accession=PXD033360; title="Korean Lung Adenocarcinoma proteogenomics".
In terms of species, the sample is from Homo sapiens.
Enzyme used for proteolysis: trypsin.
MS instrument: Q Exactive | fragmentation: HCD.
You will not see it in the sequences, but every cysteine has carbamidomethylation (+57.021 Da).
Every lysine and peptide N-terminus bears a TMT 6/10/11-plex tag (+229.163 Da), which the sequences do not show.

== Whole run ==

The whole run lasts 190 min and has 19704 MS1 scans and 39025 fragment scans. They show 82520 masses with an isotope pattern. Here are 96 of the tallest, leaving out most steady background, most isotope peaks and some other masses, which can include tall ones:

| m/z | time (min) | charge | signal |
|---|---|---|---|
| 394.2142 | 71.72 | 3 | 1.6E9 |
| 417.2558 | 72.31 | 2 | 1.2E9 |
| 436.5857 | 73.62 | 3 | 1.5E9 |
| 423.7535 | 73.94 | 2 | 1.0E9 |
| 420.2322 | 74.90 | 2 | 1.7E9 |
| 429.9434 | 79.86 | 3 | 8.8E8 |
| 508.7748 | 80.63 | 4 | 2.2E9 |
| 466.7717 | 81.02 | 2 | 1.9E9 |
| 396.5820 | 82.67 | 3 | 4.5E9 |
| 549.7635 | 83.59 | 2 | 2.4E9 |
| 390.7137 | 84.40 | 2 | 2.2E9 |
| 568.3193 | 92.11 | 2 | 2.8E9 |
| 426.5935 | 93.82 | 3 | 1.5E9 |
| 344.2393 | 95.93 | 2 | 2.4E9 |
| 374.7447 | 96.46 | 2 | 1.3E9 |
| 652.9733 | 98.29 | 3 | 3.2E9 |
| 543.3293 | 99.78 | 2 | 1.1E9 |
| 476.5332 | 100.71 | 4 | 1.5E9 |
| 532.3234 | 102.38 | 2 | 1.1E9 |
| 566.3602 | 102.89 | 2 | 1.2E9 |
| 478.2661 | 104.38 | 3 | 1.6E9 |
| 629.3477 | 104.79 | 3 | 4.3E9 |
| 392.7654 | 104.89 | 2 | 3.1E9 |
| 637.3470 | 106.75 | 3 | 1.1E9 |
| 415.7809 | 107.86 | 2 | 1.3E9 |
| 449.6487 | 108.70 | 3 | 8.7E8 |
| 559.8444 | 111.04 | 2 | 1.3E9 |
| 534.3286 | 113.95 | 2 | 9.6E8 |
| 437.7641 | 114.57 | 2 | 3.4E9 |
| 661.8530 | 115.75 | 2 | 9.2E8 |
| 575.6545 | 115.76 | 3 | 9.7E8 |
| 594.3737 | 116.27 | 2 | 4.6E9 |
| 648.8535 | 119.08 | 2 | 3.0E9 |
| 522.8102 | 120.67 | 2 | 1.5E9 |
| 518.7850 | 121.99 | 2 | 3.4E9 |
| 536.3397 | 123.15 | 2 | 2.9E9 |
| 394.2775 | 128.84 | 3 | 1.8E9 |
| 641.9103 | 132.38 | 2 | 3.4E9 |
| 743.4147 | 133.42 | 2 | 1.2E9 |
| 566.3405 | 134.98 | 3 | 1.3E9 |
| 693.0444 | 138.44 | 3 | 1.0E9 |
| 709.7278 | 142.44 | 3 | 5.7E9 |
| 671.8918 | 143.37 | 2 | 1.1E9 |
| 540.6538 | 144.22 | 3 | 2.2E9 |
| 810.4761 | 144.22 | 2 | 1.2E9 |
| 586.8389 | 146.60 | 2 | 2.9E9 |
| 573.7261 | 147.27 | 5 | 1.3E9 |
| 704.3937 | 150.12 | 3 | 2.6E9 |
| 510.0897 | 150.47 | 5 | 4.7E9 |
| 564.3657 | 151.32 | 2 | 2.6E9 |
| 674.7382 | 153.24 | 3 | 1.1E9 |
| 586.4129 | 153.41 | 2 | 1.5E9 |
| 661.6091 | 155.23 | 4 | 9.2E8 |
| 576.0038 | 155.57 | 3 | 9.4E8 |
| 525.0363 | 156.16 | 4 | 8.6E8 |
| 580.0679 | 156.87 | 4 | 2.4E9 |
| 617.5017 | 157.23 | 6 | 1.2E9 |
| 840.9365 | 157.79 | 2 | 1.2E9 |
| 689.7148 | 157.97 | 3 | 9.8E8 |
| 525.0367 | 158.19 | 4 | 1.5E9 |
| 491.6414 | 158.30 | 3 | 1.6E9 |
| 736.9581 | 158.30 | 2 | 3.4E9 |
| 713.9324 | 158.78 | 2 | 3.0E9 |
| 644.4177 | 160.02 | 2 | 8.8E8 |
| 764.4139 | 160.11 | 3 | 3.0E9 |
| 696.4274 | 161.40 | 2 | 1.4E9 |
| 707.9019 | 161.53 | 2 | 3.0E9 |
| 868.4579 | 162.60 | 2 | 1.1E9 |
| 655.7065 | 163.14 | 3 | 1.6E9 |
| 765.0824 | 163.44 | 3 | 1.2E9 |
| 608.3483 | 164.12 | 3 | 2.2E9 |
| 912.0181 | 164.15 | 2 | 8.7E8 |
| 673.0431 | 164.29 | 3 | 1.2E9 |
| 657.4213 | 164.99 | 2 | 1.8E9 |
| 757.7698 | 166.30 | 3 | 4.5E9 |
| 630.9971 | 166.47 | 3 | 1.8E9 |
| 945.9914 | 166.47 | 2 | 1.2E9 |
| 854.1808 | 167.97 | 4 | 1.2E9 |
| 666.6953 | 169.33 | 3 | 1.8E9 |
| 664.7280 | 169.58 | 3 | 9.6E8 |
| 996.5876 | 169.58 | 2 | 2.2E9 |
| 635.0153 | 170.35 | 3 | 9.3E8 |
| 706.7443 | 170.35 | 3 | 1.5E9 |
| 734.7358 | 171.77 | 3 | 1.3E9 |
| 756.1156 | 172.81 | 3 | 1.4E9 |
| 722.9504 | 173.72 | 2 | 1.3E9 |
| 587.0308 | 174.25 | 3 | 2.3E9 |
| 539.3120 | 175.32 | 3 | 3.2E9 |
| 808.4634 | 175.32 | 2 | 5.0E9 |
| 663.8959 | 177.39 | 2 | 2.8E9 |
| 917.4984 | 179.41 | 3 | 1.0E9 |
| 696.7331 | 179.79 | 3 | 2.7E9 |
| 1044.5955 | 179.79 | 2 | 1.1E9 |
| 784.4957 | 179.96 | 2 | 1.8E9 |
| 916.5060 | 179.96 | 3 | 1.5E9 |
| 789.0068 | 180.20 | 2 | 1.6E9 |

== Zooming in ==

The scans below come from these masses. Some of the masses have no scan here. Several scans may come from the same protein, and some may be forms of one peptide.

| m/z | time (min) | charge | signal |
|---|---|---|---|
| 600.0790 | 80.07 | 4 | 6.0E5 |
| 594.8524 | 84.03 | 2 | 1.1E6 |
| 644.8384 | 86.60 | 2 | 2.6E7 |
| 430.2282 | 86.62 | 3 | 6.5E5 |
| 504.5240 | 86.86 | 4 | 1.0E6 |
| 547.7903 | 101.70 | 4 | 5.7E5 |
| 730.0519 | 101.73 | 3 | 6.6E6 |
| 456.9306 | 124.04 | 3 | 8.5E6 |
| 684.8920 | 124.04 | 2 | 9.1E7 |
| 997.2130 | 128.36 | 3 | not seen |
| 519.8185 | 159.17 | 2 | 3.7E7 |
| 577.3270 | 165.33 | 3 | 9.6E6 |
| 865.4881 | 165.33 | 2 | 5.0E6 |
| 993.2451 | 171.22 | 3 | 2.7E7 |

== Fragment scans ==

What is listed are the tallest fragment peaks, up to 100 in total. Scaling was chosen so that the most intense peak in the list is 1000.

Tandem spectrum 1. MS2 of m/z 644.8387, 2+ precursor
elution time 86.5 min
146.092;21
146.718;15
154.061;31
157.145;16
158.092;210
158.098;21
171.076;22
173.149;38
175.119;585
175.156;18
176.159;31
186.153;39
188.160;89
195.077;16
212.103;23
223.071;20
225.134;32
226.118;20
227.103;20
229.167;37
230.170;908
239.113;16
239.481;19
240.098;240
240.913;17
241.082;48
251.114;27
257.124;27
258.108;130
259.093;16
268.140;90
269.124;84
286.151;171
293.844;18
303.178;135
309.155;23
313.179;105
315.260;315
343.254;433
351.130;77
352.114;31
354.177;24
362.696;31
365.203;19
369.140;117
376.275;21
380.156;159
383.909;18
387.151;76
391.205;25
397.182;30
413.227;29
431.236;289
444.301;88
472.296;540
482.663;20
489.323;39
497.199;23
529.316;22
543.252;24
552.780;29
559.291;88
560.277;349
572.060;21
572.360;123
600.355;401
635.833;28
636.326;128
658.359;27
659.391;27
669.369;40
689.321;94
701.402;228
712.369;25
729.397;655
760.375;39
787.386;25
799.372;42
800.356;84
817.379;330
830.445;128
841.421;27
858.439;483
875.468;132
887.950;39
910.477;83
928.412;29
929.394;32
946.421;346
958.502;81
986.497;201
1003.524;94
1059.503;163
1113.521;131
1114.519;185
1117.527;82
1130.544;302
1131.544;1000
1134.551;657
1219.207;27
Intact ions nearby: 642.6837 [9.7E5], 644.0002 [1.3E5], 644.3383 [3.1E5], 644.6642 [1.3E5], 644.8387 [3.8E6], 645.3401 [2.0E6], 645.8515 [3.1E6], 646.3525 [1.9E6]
Possible identities:
1. LEQEEQQR, probability 0.99
Marked peaks: intact tag = 230.170, b4 = 729.397, y1 = 175.119, b2 = 472.296, b5 = 858.439, b1 = 343.254, b3 = 600.355, y4 = 560.277, y7 = 946.421, y6 = 817.379, a1 = 315.260, y3 = 431.236, internal-EQ-H2O = 240.098, a4 = 701.402, y1-NH3 = 158.092, b6 = 986.497, y2-NH3 = 286.151, y2 = 303.178, internal-EQ = 258.108, precursor-NH3²⁺ = 636.326, a5 = 830.445, a3 = 572.360, internal-EQE-H2O = 369.140, y5 = 689.321, a2 = 444.301, y6-NH3 = 800.356, a6 = 958.502, internal-EQE = 387.151, internal-EE-H2O = 241.082, y6-H2O = 799.372, y7-NH3 = 929.394, y3-H2O = 413.227, y7-H2O = 928.412, precursor-H2O²⁺ = 635.833, internal-QQ = 257.124, b5-NH3 = 841.421, b4-NH3 = 712.369, y4-NH3 = 543.252, internal-EE = 259.093

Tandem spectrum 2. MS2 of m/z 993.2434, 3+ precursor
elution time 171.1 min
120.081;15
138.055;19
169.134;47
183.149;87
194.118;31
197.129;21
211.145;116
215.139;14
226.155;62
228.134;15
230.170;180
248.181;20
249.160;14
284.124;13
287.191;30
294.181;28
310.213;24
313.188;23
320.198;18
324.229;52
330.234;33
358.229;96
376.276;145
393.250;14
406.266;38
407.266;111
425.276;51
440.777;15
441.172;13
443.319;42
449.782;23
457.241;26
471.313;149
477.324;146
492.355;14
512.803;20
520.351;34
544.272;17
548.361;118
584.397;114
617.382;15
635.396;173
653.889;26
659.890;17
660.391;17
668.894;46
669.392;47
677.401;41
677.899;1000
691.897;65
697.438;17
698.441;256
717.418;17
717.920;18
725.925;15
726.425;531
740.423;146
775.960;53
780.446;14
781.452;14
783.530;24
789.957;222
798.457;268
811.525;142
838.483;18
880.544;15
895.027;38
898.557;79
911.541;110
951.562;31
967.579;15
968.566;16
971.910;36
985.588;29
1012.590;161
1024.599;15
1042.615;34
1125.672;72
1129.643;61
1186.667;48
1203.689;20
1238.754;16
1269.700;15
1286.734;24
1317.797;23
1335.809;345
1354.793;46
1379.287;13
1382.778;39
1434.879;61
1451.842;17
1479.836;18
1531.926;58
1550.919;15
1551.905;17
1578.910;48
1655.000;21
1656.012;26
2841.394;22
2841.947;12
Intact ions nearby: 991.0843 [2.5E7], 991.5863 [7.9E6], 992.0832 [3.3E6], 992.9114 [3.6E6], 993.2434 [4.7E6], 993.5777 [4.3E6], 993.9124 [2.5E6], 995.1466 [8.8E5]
Possible identities:
1. GAILNISSGSGM(ox)LPVPLLTIYSATK, probability 0.99
Marked peaks: y10 = 1335.809, y5 = 798.457, b5 = 698.441, intact tag = 230.170, y4 = 635.396, y7 = 1012.590, b3 = 471.313, y2 = 477.324, y1 = 376.276, b6 = 811.525, y3 = 548.361, internal-LP = 211.145, b4 = 584.397, internal-LPVP = 407.266, y6 = 911.541, b2 = 358.229, internal-LP-CO = 183.149, b7 = 898.557, y8 = 1125.672, b10 = 1129.643, y11 = 1434.879, y12 = 1531.926, internal-PLL = 324.229, internal-PLLT = 425.276, b11 = 1186.667, b15-CH4SO = 1578.910, internal-PV-CO = 169.134, a3 = 443.319, b13-CH4SO = 1382.778, precursor-CH4SO³⁺ = 971.910, b9 = 1042.615, internal-PVPLL = 520.351, a2 = 330.234, b1 = 287.191, b8 = 985.588, internal-PVP = 294.181, a6 = 783.530, internal-LPV = 310.213, y10-H2O = 1317.797, internal-PV = 197.129, b14-CH4SO = 1479.836, y10-NH3²⁺ 13C = 660.391, y10-NH3²⁺ = 659.890, y9 = 1238.754, b7-H2O = 880.544, y4-H2O = 617.382, internal-LN = 228.134, b9-H2O = 1024.599, b12-CH4SO = 1269.700, b8-H2O = 967.579, y5-H2O = 780.446, internal-LT = 215.139

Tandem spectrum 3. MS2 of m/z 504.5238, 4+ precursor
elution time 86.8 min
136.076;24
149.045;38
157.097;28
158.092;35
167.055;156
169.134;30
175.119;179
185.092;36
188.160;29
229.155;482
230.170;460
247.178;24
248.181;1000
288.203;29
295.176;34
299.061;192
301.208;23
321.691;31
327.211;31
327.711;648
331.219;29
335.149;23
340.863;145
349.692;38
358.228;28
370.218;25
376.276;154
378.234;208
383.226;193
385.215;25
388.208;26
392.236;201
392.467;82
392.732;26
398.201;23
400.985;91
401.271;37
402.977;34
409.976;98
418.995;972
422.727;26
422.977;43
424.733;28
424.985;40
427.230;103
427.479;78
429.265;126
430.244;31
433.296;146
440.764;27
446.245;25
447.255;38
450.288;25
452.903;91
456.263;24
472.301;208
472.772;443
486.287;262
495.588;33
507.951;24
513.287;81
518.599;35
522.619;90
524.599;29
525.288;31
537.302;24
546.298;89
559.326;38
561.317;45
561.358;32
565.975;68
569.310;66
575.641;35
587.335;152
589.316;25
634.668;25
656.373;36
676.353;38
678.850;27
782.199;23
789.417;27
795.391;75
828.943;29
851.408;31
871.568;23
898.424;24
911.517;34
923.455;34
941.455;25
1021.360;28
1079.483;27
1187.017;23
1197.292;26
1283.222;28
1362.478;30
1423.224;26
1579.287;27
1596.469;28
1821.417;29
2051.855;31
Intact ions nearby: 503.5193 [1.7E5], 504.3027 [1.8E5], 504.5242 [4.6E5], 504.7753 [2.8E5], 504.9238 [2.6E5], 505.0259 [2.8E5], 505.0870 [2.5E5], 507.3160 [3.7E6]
Possible identities: no confident match

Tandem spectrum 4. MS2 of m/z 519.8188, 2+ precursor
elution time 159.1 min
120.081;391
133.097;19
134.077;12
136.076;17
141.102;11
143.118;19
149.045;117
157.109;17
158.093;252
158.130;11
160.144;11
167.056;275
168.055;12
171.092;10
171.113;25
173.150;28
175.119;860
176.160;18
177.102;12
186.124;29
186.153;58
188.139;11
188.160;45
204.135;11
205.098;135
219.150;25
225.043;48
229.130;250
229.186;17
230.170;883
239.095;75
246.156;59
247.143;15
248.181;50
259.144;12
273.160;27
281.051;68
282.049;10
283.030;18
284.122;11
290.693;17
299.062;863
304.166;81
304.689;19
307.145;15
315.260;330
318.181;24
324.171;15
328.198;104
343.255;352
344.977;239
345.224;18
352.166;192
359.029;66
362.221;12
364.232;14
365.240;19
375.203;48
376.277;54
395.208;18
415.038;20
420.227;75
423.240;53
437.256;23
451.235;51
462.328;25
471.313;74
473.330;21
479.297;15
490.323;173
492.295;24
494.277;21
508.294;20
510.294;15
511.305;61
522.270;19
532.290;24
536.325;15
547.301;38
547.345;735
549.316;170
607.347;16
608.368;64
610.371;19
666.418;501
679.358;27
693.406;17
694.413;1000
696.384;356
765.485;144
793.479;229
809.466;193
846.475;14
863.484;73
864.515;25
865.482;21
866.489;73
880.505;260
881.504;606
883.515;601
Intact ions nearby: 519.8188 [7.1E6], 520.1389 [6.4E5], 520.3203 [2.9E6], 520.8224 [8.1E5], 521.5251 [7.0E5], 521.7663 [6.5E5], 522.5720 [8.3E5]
Possible identities:
1. LFGFVAR, probability 0.99
Marked peaks: b4 = 694.413, intact tag = 230.170, y1 = 175.119, b3 = 547.345, a4 = 666.418, imm. F = 120.081, y6 = 696.384, b1 = 343.255, a1 = 315.260, y1-NH3 = 158.093, y2-NH3 = 229.130, b5 = 793.479, internal-FGF = 352.166, b2 = 490.323, y5 = 549.316, a5 = 765.485, internal-FG = 205.098, y3-NH3 = 328.198, internal-GFV = 304.166, precursor-NH3²⁺ = 511.305, y2 = 246.156, internal-FGFV = 451.235, internal-GFVA = 375.203, y6-NH3 = 679.358, internal-FV-CO = 219.150, b6 = 864.515, a2 = 462.328, internal-VA = 171.113, y4 = 492.295, internal-FVA = 318.181, y5-NH3 = 532.290, internal-VA-CO = 143.118, y3 = 345.224, y1-H2O = 157.109, internal-FV = 247.143, internal-FG-CO = 177.102

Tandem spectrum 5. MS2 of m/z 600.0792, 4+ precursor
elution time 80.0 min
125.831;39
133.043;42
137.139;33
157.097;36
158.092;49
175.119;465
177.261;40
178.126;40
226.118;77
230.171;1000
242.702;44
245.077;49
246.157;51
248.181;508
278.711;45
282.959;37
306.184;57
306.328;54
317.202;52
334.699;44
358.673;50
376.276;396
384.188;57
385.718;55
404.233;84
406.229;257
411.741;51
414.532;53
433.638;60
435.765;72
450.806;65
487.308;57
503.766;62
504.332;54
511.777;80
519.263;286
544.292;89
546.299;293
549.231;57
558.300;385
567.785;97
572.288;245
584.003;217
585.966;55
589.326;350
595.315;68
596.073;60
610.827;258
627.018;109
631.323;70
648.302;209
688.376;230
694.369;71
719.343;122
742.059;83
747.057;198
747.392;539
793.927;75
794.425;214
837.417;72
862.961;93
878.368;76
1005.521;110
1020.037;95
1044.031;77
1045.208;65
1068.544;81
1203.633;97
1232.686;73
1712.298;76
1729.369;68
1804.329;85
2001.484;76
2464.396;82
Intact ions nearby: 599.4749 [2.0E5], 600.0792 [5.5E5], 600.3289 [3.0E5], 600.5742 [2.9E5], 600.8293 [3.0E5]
Possible identities:
1. SSDEATKPTPNPRPQSAR, probability 0.99
Marked peaks: intact tag = 230.171, y1 = 175.119, y5 = 558.300, b7²⁺ = 589.326, b3 = 519.263, y11²⁺ = 610.827, y7²⁺ = 406.229, b9²⁺ = 688.376, y14³⁺ = 584.003, y7-NH3 = 794.425, b4 = 648.302, b5 = 719.343, y9-NH3 = 1005.521, y15³⁺ = 627.018, y11-NH3 = 1203.633, b2 = 404.233, y9²⁺ = 511.777, b11²⁺ = 793.927, y17³⁺ = 694.369, internal-PQSA = 384.188, b1 = 317.202, y2 = 246.157, y1-NH3 = 158.092

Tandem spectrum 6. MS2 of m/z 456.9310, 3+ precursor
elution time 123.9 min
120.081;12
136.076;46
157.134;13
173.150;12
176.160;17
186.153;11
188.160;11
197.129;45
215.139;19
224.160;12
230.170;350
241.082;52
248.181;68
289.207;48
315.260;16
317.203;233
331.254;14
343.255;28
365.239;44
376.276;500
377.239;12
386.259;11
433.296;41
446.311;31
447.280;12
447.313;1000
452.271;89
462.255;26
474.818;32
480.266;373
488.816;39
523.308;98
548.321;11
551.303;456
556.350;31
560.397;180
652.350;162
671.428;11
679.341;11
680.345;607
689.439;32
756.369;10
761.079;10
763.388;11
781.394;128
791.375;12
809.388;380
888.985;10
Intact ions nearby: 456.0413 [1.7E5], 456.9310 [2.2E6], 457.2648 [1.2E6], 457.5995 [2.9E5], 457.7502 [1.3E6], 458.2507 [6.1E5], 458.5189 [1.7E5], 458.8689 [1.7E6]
Possible identities:
1. SYAEELAK, probability 0.99
Marked peaks: y2 = 447.313, b4 = 680.345, y1 = 376.276, b3 = 551.303, b5 = 809.388, b2 = 480.266, intact tag = 230.170, b1 = 317.203, y3 = 560.397, a4 = 652.350, a5 = 781.394, a3 = 523.308, a2 = 452.271, a1 = 289.207, imm. Y = 136.076, y4 = 689.439, b2-H2O = 462.255, y2²⁺ = 224.160, b5-H2O = 791.375, y4-H2O = 671.428

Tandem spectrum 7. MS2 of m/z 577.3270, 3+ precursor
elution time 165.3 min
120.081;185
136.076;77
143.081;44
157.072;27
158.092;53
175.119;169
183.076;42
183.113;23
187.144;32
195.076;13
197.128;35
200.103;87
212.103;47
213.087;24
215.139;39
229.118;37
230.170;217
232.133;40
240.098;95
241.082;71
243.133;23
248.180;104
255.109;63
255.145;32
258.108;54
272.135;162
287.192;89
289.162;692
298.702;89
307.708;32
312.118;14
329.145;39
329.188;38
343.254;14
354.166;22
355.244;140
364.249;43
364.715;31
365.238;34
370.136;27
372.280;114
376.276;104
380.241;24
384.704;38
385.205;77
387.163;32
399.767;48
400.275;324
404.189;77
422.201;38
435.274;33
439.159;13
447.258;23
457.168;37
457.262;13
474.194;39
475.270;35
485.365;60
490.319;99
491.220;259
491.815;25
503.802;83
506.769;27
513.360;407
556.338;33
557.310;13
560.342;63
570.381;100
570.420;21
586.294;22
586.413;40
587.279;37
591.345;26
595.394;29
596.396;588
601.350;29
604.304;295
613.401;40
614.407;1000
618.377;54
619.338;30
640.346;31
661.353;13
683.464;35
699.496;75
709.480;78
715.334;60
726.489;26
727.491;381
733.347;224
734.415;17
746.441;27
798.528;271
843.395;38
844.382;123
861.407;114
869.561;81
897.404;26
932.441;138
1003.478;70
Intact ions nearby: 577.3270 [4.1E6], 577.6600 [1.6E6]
Possible identities:
1. GLITIAAQELSDNR, probability 0.99
Marked peaks: b4 = 614.407, y2 = 289.162, b4-H2O = 596.396, b3 = 513.360, b5 = 727.491, b2 = 400.275, y5 = 604.304, b6 = 798.528, y4 = 491.220, y6 = 733.347, intact tag = 230.170, y1 = 175.119, y2-NH3 = 272.135, y8 = 932.441, y7-NH3 = 844.382, y7 = 861.407, a2 = 372.280, internal-QE-H2O = 240.098, b1 = 287.192, internal-AQ = 200.103, b7 = 869.561, b5-H2O = 709.480, y3 = 404.189, a5 = 699.496, y9 = 1003.478, a3 = 485.365, y6-H2O = 715.334, internal-QE = 258.108, y1-NH3 = 158.092, internal-AA = 143.081, a4 = 586.413, internal-IT = 215.139, y4-NH3 = 474.194, internal-AQE = 329.145, y7-H2O²⁺ = 422.201, y7-H2O = 843.395, y5-NH3 = 587.279, internal-IT-H2O = 197.128, internal-IT-CO = 187.144, y3-NH3 = 387.163, internal-EL = 243.133, y5-H2O = 586.294

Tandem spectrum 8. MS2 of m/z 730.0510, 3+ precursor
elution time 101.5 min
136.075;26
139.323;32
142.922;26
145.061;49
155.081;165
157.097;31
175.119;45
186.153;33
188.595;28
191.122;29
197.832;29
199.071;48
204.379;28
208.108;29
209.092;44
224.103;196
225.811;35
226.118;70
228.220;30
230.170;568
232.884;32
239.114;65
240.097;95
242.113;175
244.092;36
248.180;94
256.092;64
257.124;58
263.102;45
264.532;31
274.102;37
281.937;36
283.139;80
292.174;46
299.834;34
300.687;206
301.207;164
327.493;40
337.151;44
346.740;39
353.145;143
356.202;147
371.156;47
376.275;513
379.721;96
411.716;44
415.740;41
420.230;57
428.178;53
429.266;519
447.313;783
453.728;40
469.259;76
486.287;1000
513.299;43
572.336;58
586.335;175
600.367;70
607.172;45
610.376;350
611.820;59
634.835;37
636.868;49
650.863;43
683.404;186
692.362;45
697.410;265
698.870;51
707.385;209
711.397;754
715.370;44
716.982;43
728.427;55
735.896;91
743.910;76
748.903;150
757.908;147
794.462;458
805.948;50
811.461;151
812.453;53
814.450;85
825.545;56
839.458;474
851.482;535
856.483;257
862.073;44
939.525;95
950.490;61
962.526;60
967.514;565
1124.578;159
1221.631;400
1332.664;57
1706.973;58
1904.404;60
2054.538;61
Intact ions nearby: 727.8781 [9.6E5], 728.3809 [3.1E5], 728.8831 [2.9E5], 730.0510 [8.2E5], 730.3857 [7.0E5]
Possible identities:
1. AQGPQQQPGSEGPSYAK, probability 0.99
Marked peaks: b3 = 486.287, y2 = 447.313, b5 = 711.397, intact tag = 230.170, b7 = 967.514, y6 = 851.482, b2 = 429.266, y1 = 376.275, b6 = 839.458, y5 = 794.462, y10 = 1221.631, y3 = 610.376, y4 = 697.410, internal-PGS-H2O = 224.103, a5 = 683.404, internal-PGS = 242.113, internal-GP = 155.081, b1 = 301.207, y9 = 1124.578, a6 = 811.461, a7 = 939.525, internal-QGP = 283.139, b3-NH3 = 469.259, internal-PQ = 226.118, internal-GSE-H2O = 256.092, b7-NH3 = 950.490, internal-QQ = 257.124, y11-NH3 = 1332.664, internal-PGSEG = 428.178, internal-GS = 145.061, internal-PGSE = 371.156, internal-GSE = 274.102, imm. Y = 136.075

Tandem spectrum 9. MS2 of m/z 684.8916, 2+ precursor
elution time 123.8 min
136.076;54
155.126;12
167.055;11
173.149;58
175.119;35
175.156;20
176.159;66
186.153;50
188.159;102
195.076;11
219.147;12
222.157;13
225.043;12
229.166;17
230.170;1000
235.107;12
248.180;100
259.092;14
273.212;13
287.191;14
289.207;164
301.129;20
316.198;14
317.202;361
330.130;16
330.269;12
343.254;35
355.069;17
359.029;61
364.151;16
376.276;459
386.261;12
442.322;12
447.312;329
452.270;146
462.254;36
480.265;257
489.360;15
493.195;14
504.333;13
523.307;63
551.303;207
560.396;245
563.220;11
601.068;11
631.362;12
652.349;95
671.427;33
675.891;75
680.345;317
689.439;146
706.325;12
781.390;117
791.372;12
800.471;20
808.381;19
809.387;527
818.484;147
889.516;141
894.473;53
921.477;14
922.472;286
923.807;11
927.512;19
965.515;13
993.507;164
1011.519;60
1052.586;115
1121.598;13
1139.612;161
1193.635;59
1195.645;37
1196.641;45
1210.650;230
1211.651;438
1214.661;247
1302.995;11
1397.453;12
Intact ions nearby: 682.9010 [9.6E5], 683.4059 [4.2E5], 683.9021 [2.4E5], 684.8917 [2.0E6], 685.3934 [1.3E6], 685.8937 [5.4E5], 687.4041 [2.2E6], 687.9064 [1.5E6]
The same neutral mass as scan 6, at another charge and at about the same time. The peaks in common include that scan's b2, b3, b4, b5, y1, y2, y3 and y4.
Possible identities:
1. SYAEELAK, probability 0.99
Marked peaks: intact tag = 230.170, b5 = 809.387, y1 = 376.276, b1 = 317.202, y2 = 447.312, b4 = 680.345, b6 = 922.472, b2 = 480.265, y3 = 560.396, b3 = 551.303, a1 = 289.207, b7 = 993.507, y5 = 818.484, a2 = 452.270, y4 = 689.439, y6 = 889.516, a5 = 781.390, y7 = 1052.586, a4 = 652.349, precursor-H2O²⁺ = 675.891, a3 = 523.307, imm. Y = 136.076, a6 = 894.473, b2-H2O = 462.254, y4-H2O = 671.427, y5-H2O = 800.471, internal-YAE = 364.151, internal-AEE = 330.130, internal-YAEE = 493.195, internal-EE = 259.092, a7 = 965.515, internal-YA = 235.107, b5-H2O = 791.372

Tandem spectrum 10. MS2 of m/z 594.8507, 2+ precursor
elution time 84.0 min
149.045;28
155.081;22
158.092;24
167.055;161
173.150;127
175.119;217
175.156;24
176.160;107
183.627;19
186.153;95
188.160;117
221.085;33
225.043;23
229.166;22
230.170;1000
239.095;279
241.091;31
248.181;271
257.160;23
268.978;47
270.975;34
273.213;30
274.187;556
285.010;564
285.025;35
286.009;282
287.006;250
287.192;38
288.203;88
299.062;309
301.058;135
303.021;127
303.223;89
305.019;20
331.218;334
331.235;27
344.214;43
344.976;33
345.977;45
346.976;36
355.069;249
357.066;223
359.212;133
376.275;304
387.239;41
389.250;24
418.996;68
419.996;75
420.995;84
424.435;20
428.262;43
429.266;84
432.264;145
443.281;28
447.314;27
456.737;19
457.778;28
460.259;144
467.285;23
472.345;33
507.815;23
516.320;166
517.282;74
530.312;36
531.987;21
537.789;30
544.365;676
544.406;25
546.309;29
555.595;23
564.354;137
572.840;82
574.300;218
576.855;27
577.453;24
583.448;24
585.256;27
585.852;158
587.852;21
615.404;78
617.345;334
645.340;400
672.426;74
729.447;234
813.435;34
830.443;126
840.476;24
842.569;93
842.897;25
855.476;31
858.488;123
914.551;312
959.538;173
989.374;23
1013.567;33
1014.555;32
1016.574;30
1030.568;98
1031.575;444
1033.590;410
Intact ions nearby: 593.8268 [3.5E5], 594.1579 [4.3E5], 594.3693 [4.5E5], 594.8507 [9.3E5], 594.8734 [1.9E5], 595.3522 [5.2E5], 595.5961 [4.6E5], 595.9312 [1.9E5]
Possible identities:
1. TEGGAPAK, probability 0.99
Marked peaks: intact tag = 230.170, y3 = 544.365, b5 = 645.340, b1 = 331.218, a5 = 617.345, y1 = 376.275, y6 = 729.447, b4 = 574.300, precursor-H2O²⁺ = 585.852, a2 = 432.264, b2 = 460.259, y7 = 858.488, a1 = 303.223, y4 = 615.404, b3 = 517.282, y5 = 672.426, b7 = 813.435, a4 = 546.309, y2 = 447.314, y7-H2O = 840.476

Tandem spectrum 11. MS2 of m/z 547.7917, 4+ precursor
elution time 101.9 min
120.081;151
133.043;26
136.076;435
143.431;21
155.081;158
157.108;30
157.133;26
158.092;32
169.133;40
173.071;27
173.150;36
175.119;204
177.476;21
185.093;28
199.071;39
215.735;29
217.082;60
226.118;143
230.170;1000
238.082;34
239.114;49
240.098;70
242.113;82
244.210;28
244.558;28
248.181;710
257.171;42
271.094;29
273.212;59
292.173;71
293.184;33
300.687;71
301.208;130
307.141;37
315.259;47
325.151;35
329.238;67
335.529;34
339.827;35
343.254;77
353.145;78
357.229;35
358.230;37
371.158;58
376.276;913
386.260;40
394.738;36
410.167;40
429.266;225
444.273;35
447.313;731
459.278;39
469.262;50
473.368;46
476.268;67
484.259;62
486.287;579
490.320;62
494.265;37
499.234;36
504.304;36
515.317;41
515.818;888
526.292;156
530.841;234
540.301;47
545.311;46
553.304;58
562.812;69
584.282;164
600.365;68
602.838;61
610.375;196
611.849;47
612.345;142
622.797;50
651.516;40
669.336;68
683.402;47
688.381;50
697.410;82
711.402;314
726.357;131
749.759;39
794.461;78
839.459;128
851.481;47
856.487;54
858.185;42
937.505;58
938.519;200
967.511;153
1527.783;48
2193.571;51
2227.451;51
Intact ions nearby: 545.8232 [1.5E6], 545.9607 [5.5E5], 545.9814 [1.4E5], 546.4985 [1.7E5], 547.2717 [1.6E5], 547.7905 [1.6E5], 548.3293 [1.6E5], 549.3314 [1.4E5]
Same neutral mass as scan 8, in a different charge state and at about the same time. The peaks in common include that scan's b6, b7, y1, y2, y3, y4, y5 and y6.
Possible identities:
1. AQGPQQQPGSEGPSYAK, probability 0.99
Marked peaks: intact tag = 230.170, y1 = 376.276, y2 = 447.313, b3 = 486.287, imm. Y = 136.076, b5 = 711.402, b2 = 429.266, y3 = 610.375, b7 = 967.511, b1 = 301.208, b6 = 839.459, internal-PGS = 242.113, y4 = 697.410, y5 = 794.461, a1 = 273.212, internal-PGSE = 371.158, b3-NH3 = 469.262, a5 = 683.402, y6 = 851.481

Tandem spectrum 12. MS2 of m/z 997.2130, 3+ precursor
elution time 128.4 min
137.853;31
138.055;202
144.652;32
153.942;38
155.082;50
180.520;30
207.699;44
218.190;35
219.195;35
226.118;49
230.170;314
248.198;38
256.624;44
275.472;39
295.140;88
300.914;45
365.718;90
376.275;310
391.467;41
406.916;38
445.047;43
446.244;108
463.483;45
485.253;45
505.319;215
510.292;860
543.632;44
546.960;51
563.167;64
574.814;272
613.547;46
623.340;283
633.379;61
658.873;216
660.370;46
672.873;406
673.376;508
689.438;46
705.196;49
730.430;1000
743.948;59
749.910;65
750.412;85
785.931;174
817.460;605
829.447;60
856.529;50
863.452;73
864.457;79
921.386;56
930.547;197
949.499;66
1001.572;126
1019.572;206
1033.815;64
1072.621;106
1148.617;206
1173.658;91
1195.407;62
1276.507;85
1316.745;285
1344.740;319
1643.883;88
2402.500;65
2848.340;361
Possible identities:
1. TDKTDEPVPGASSATAALSPQEK at M+2, probability 0.99
Marked peaks: y4 = 730.430, b5²⁺ = 510.292, y5 = 817.460, b8²⁺ 13C = 673.376, b8²⁺ = 672.873, b8 = 1344.740, intact tag = 230.170, y1 = 376.275, a8 = 1316.745, b7²⁺ = 623.340, b6²⁺ = 574.814, y2 = 505.319, b5 = 1019.572, b6 = 1148.617, y6 = 930.547, b2 = 446.244, y8 = 1072.621, y9 = 1173.658, y4²⁺ = 365.718, y15 = 1643.883, b10²⁺ 13C = 750.412, b13-H2O²⁺ = 863.452, b15-H2O²⁺ = 949.499, b10²⁺ = 749.910, y3 = 633.379, internal-PG = 155.082, internal-PQ = 226.118

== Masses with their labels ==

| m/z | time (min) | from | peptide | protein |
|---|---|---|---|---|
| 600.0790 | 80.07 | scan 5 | SSDEATKPTPNPRPQSAR | NHSL2 |
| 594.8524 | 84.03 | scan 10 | TEGGAPAK | TNS1 |
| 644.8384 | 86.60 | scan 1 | LEQEEQQR | TIMM50 |
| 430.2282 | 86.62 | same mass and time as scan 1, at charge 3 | LEQEEQQR | TIMM50 |
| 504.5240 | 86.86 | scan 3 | no label | - |
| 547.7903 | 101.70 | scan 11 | AQGPQQQPGSEGPSYAK | TIMM50 |
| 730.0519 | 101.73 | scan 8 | AQGPQQQPGSEGPSYAK | TIMM50 |
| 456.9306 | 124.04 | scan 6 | SYAEELAK | HSD17B12 |
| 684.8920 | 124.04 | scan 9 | SYAEELAK | HSD17B12 |
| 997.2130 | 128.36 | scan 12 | TDKTDEPVPGASSATAALSPQEK at M+2 | TNS1 |
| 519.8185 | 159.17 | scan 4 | LFGFVAR | TNS1 |
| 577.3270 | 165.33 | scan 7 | GLITIAAQELSDNR | CPNE2 |
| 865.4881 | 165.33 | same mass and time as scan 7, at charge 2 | GLITIAAQELSDNR | CPNE2 |
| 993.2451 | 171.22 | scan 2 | GAILNISSGSGM(ox)LPVPLLTIYSATK | HSD17B12 |

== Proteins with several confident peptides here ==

- Scans 1, 8 and 11: 2 peptides of Mitochondrial import inner membrane translocase subunit TIM50 (TIMM50, Q3ZCQ8). These scans cover residues 48-64 and 318-325 of its 353 residues.
- Scans 2, 6 and 9: 2 peptides of Very-long-chain 3-oxoacyl-CoA reductase (HSD17B12, Q53GQ0). These scans cover residues 65-72 and 182-206 of its 312 residues.
- Scans 4, 10 and 12: 3 peptides of Tensin-1 (TNS1, Q9HBL0). These scans cover residues 540-562 and 1785-1799 of its 1839 residues.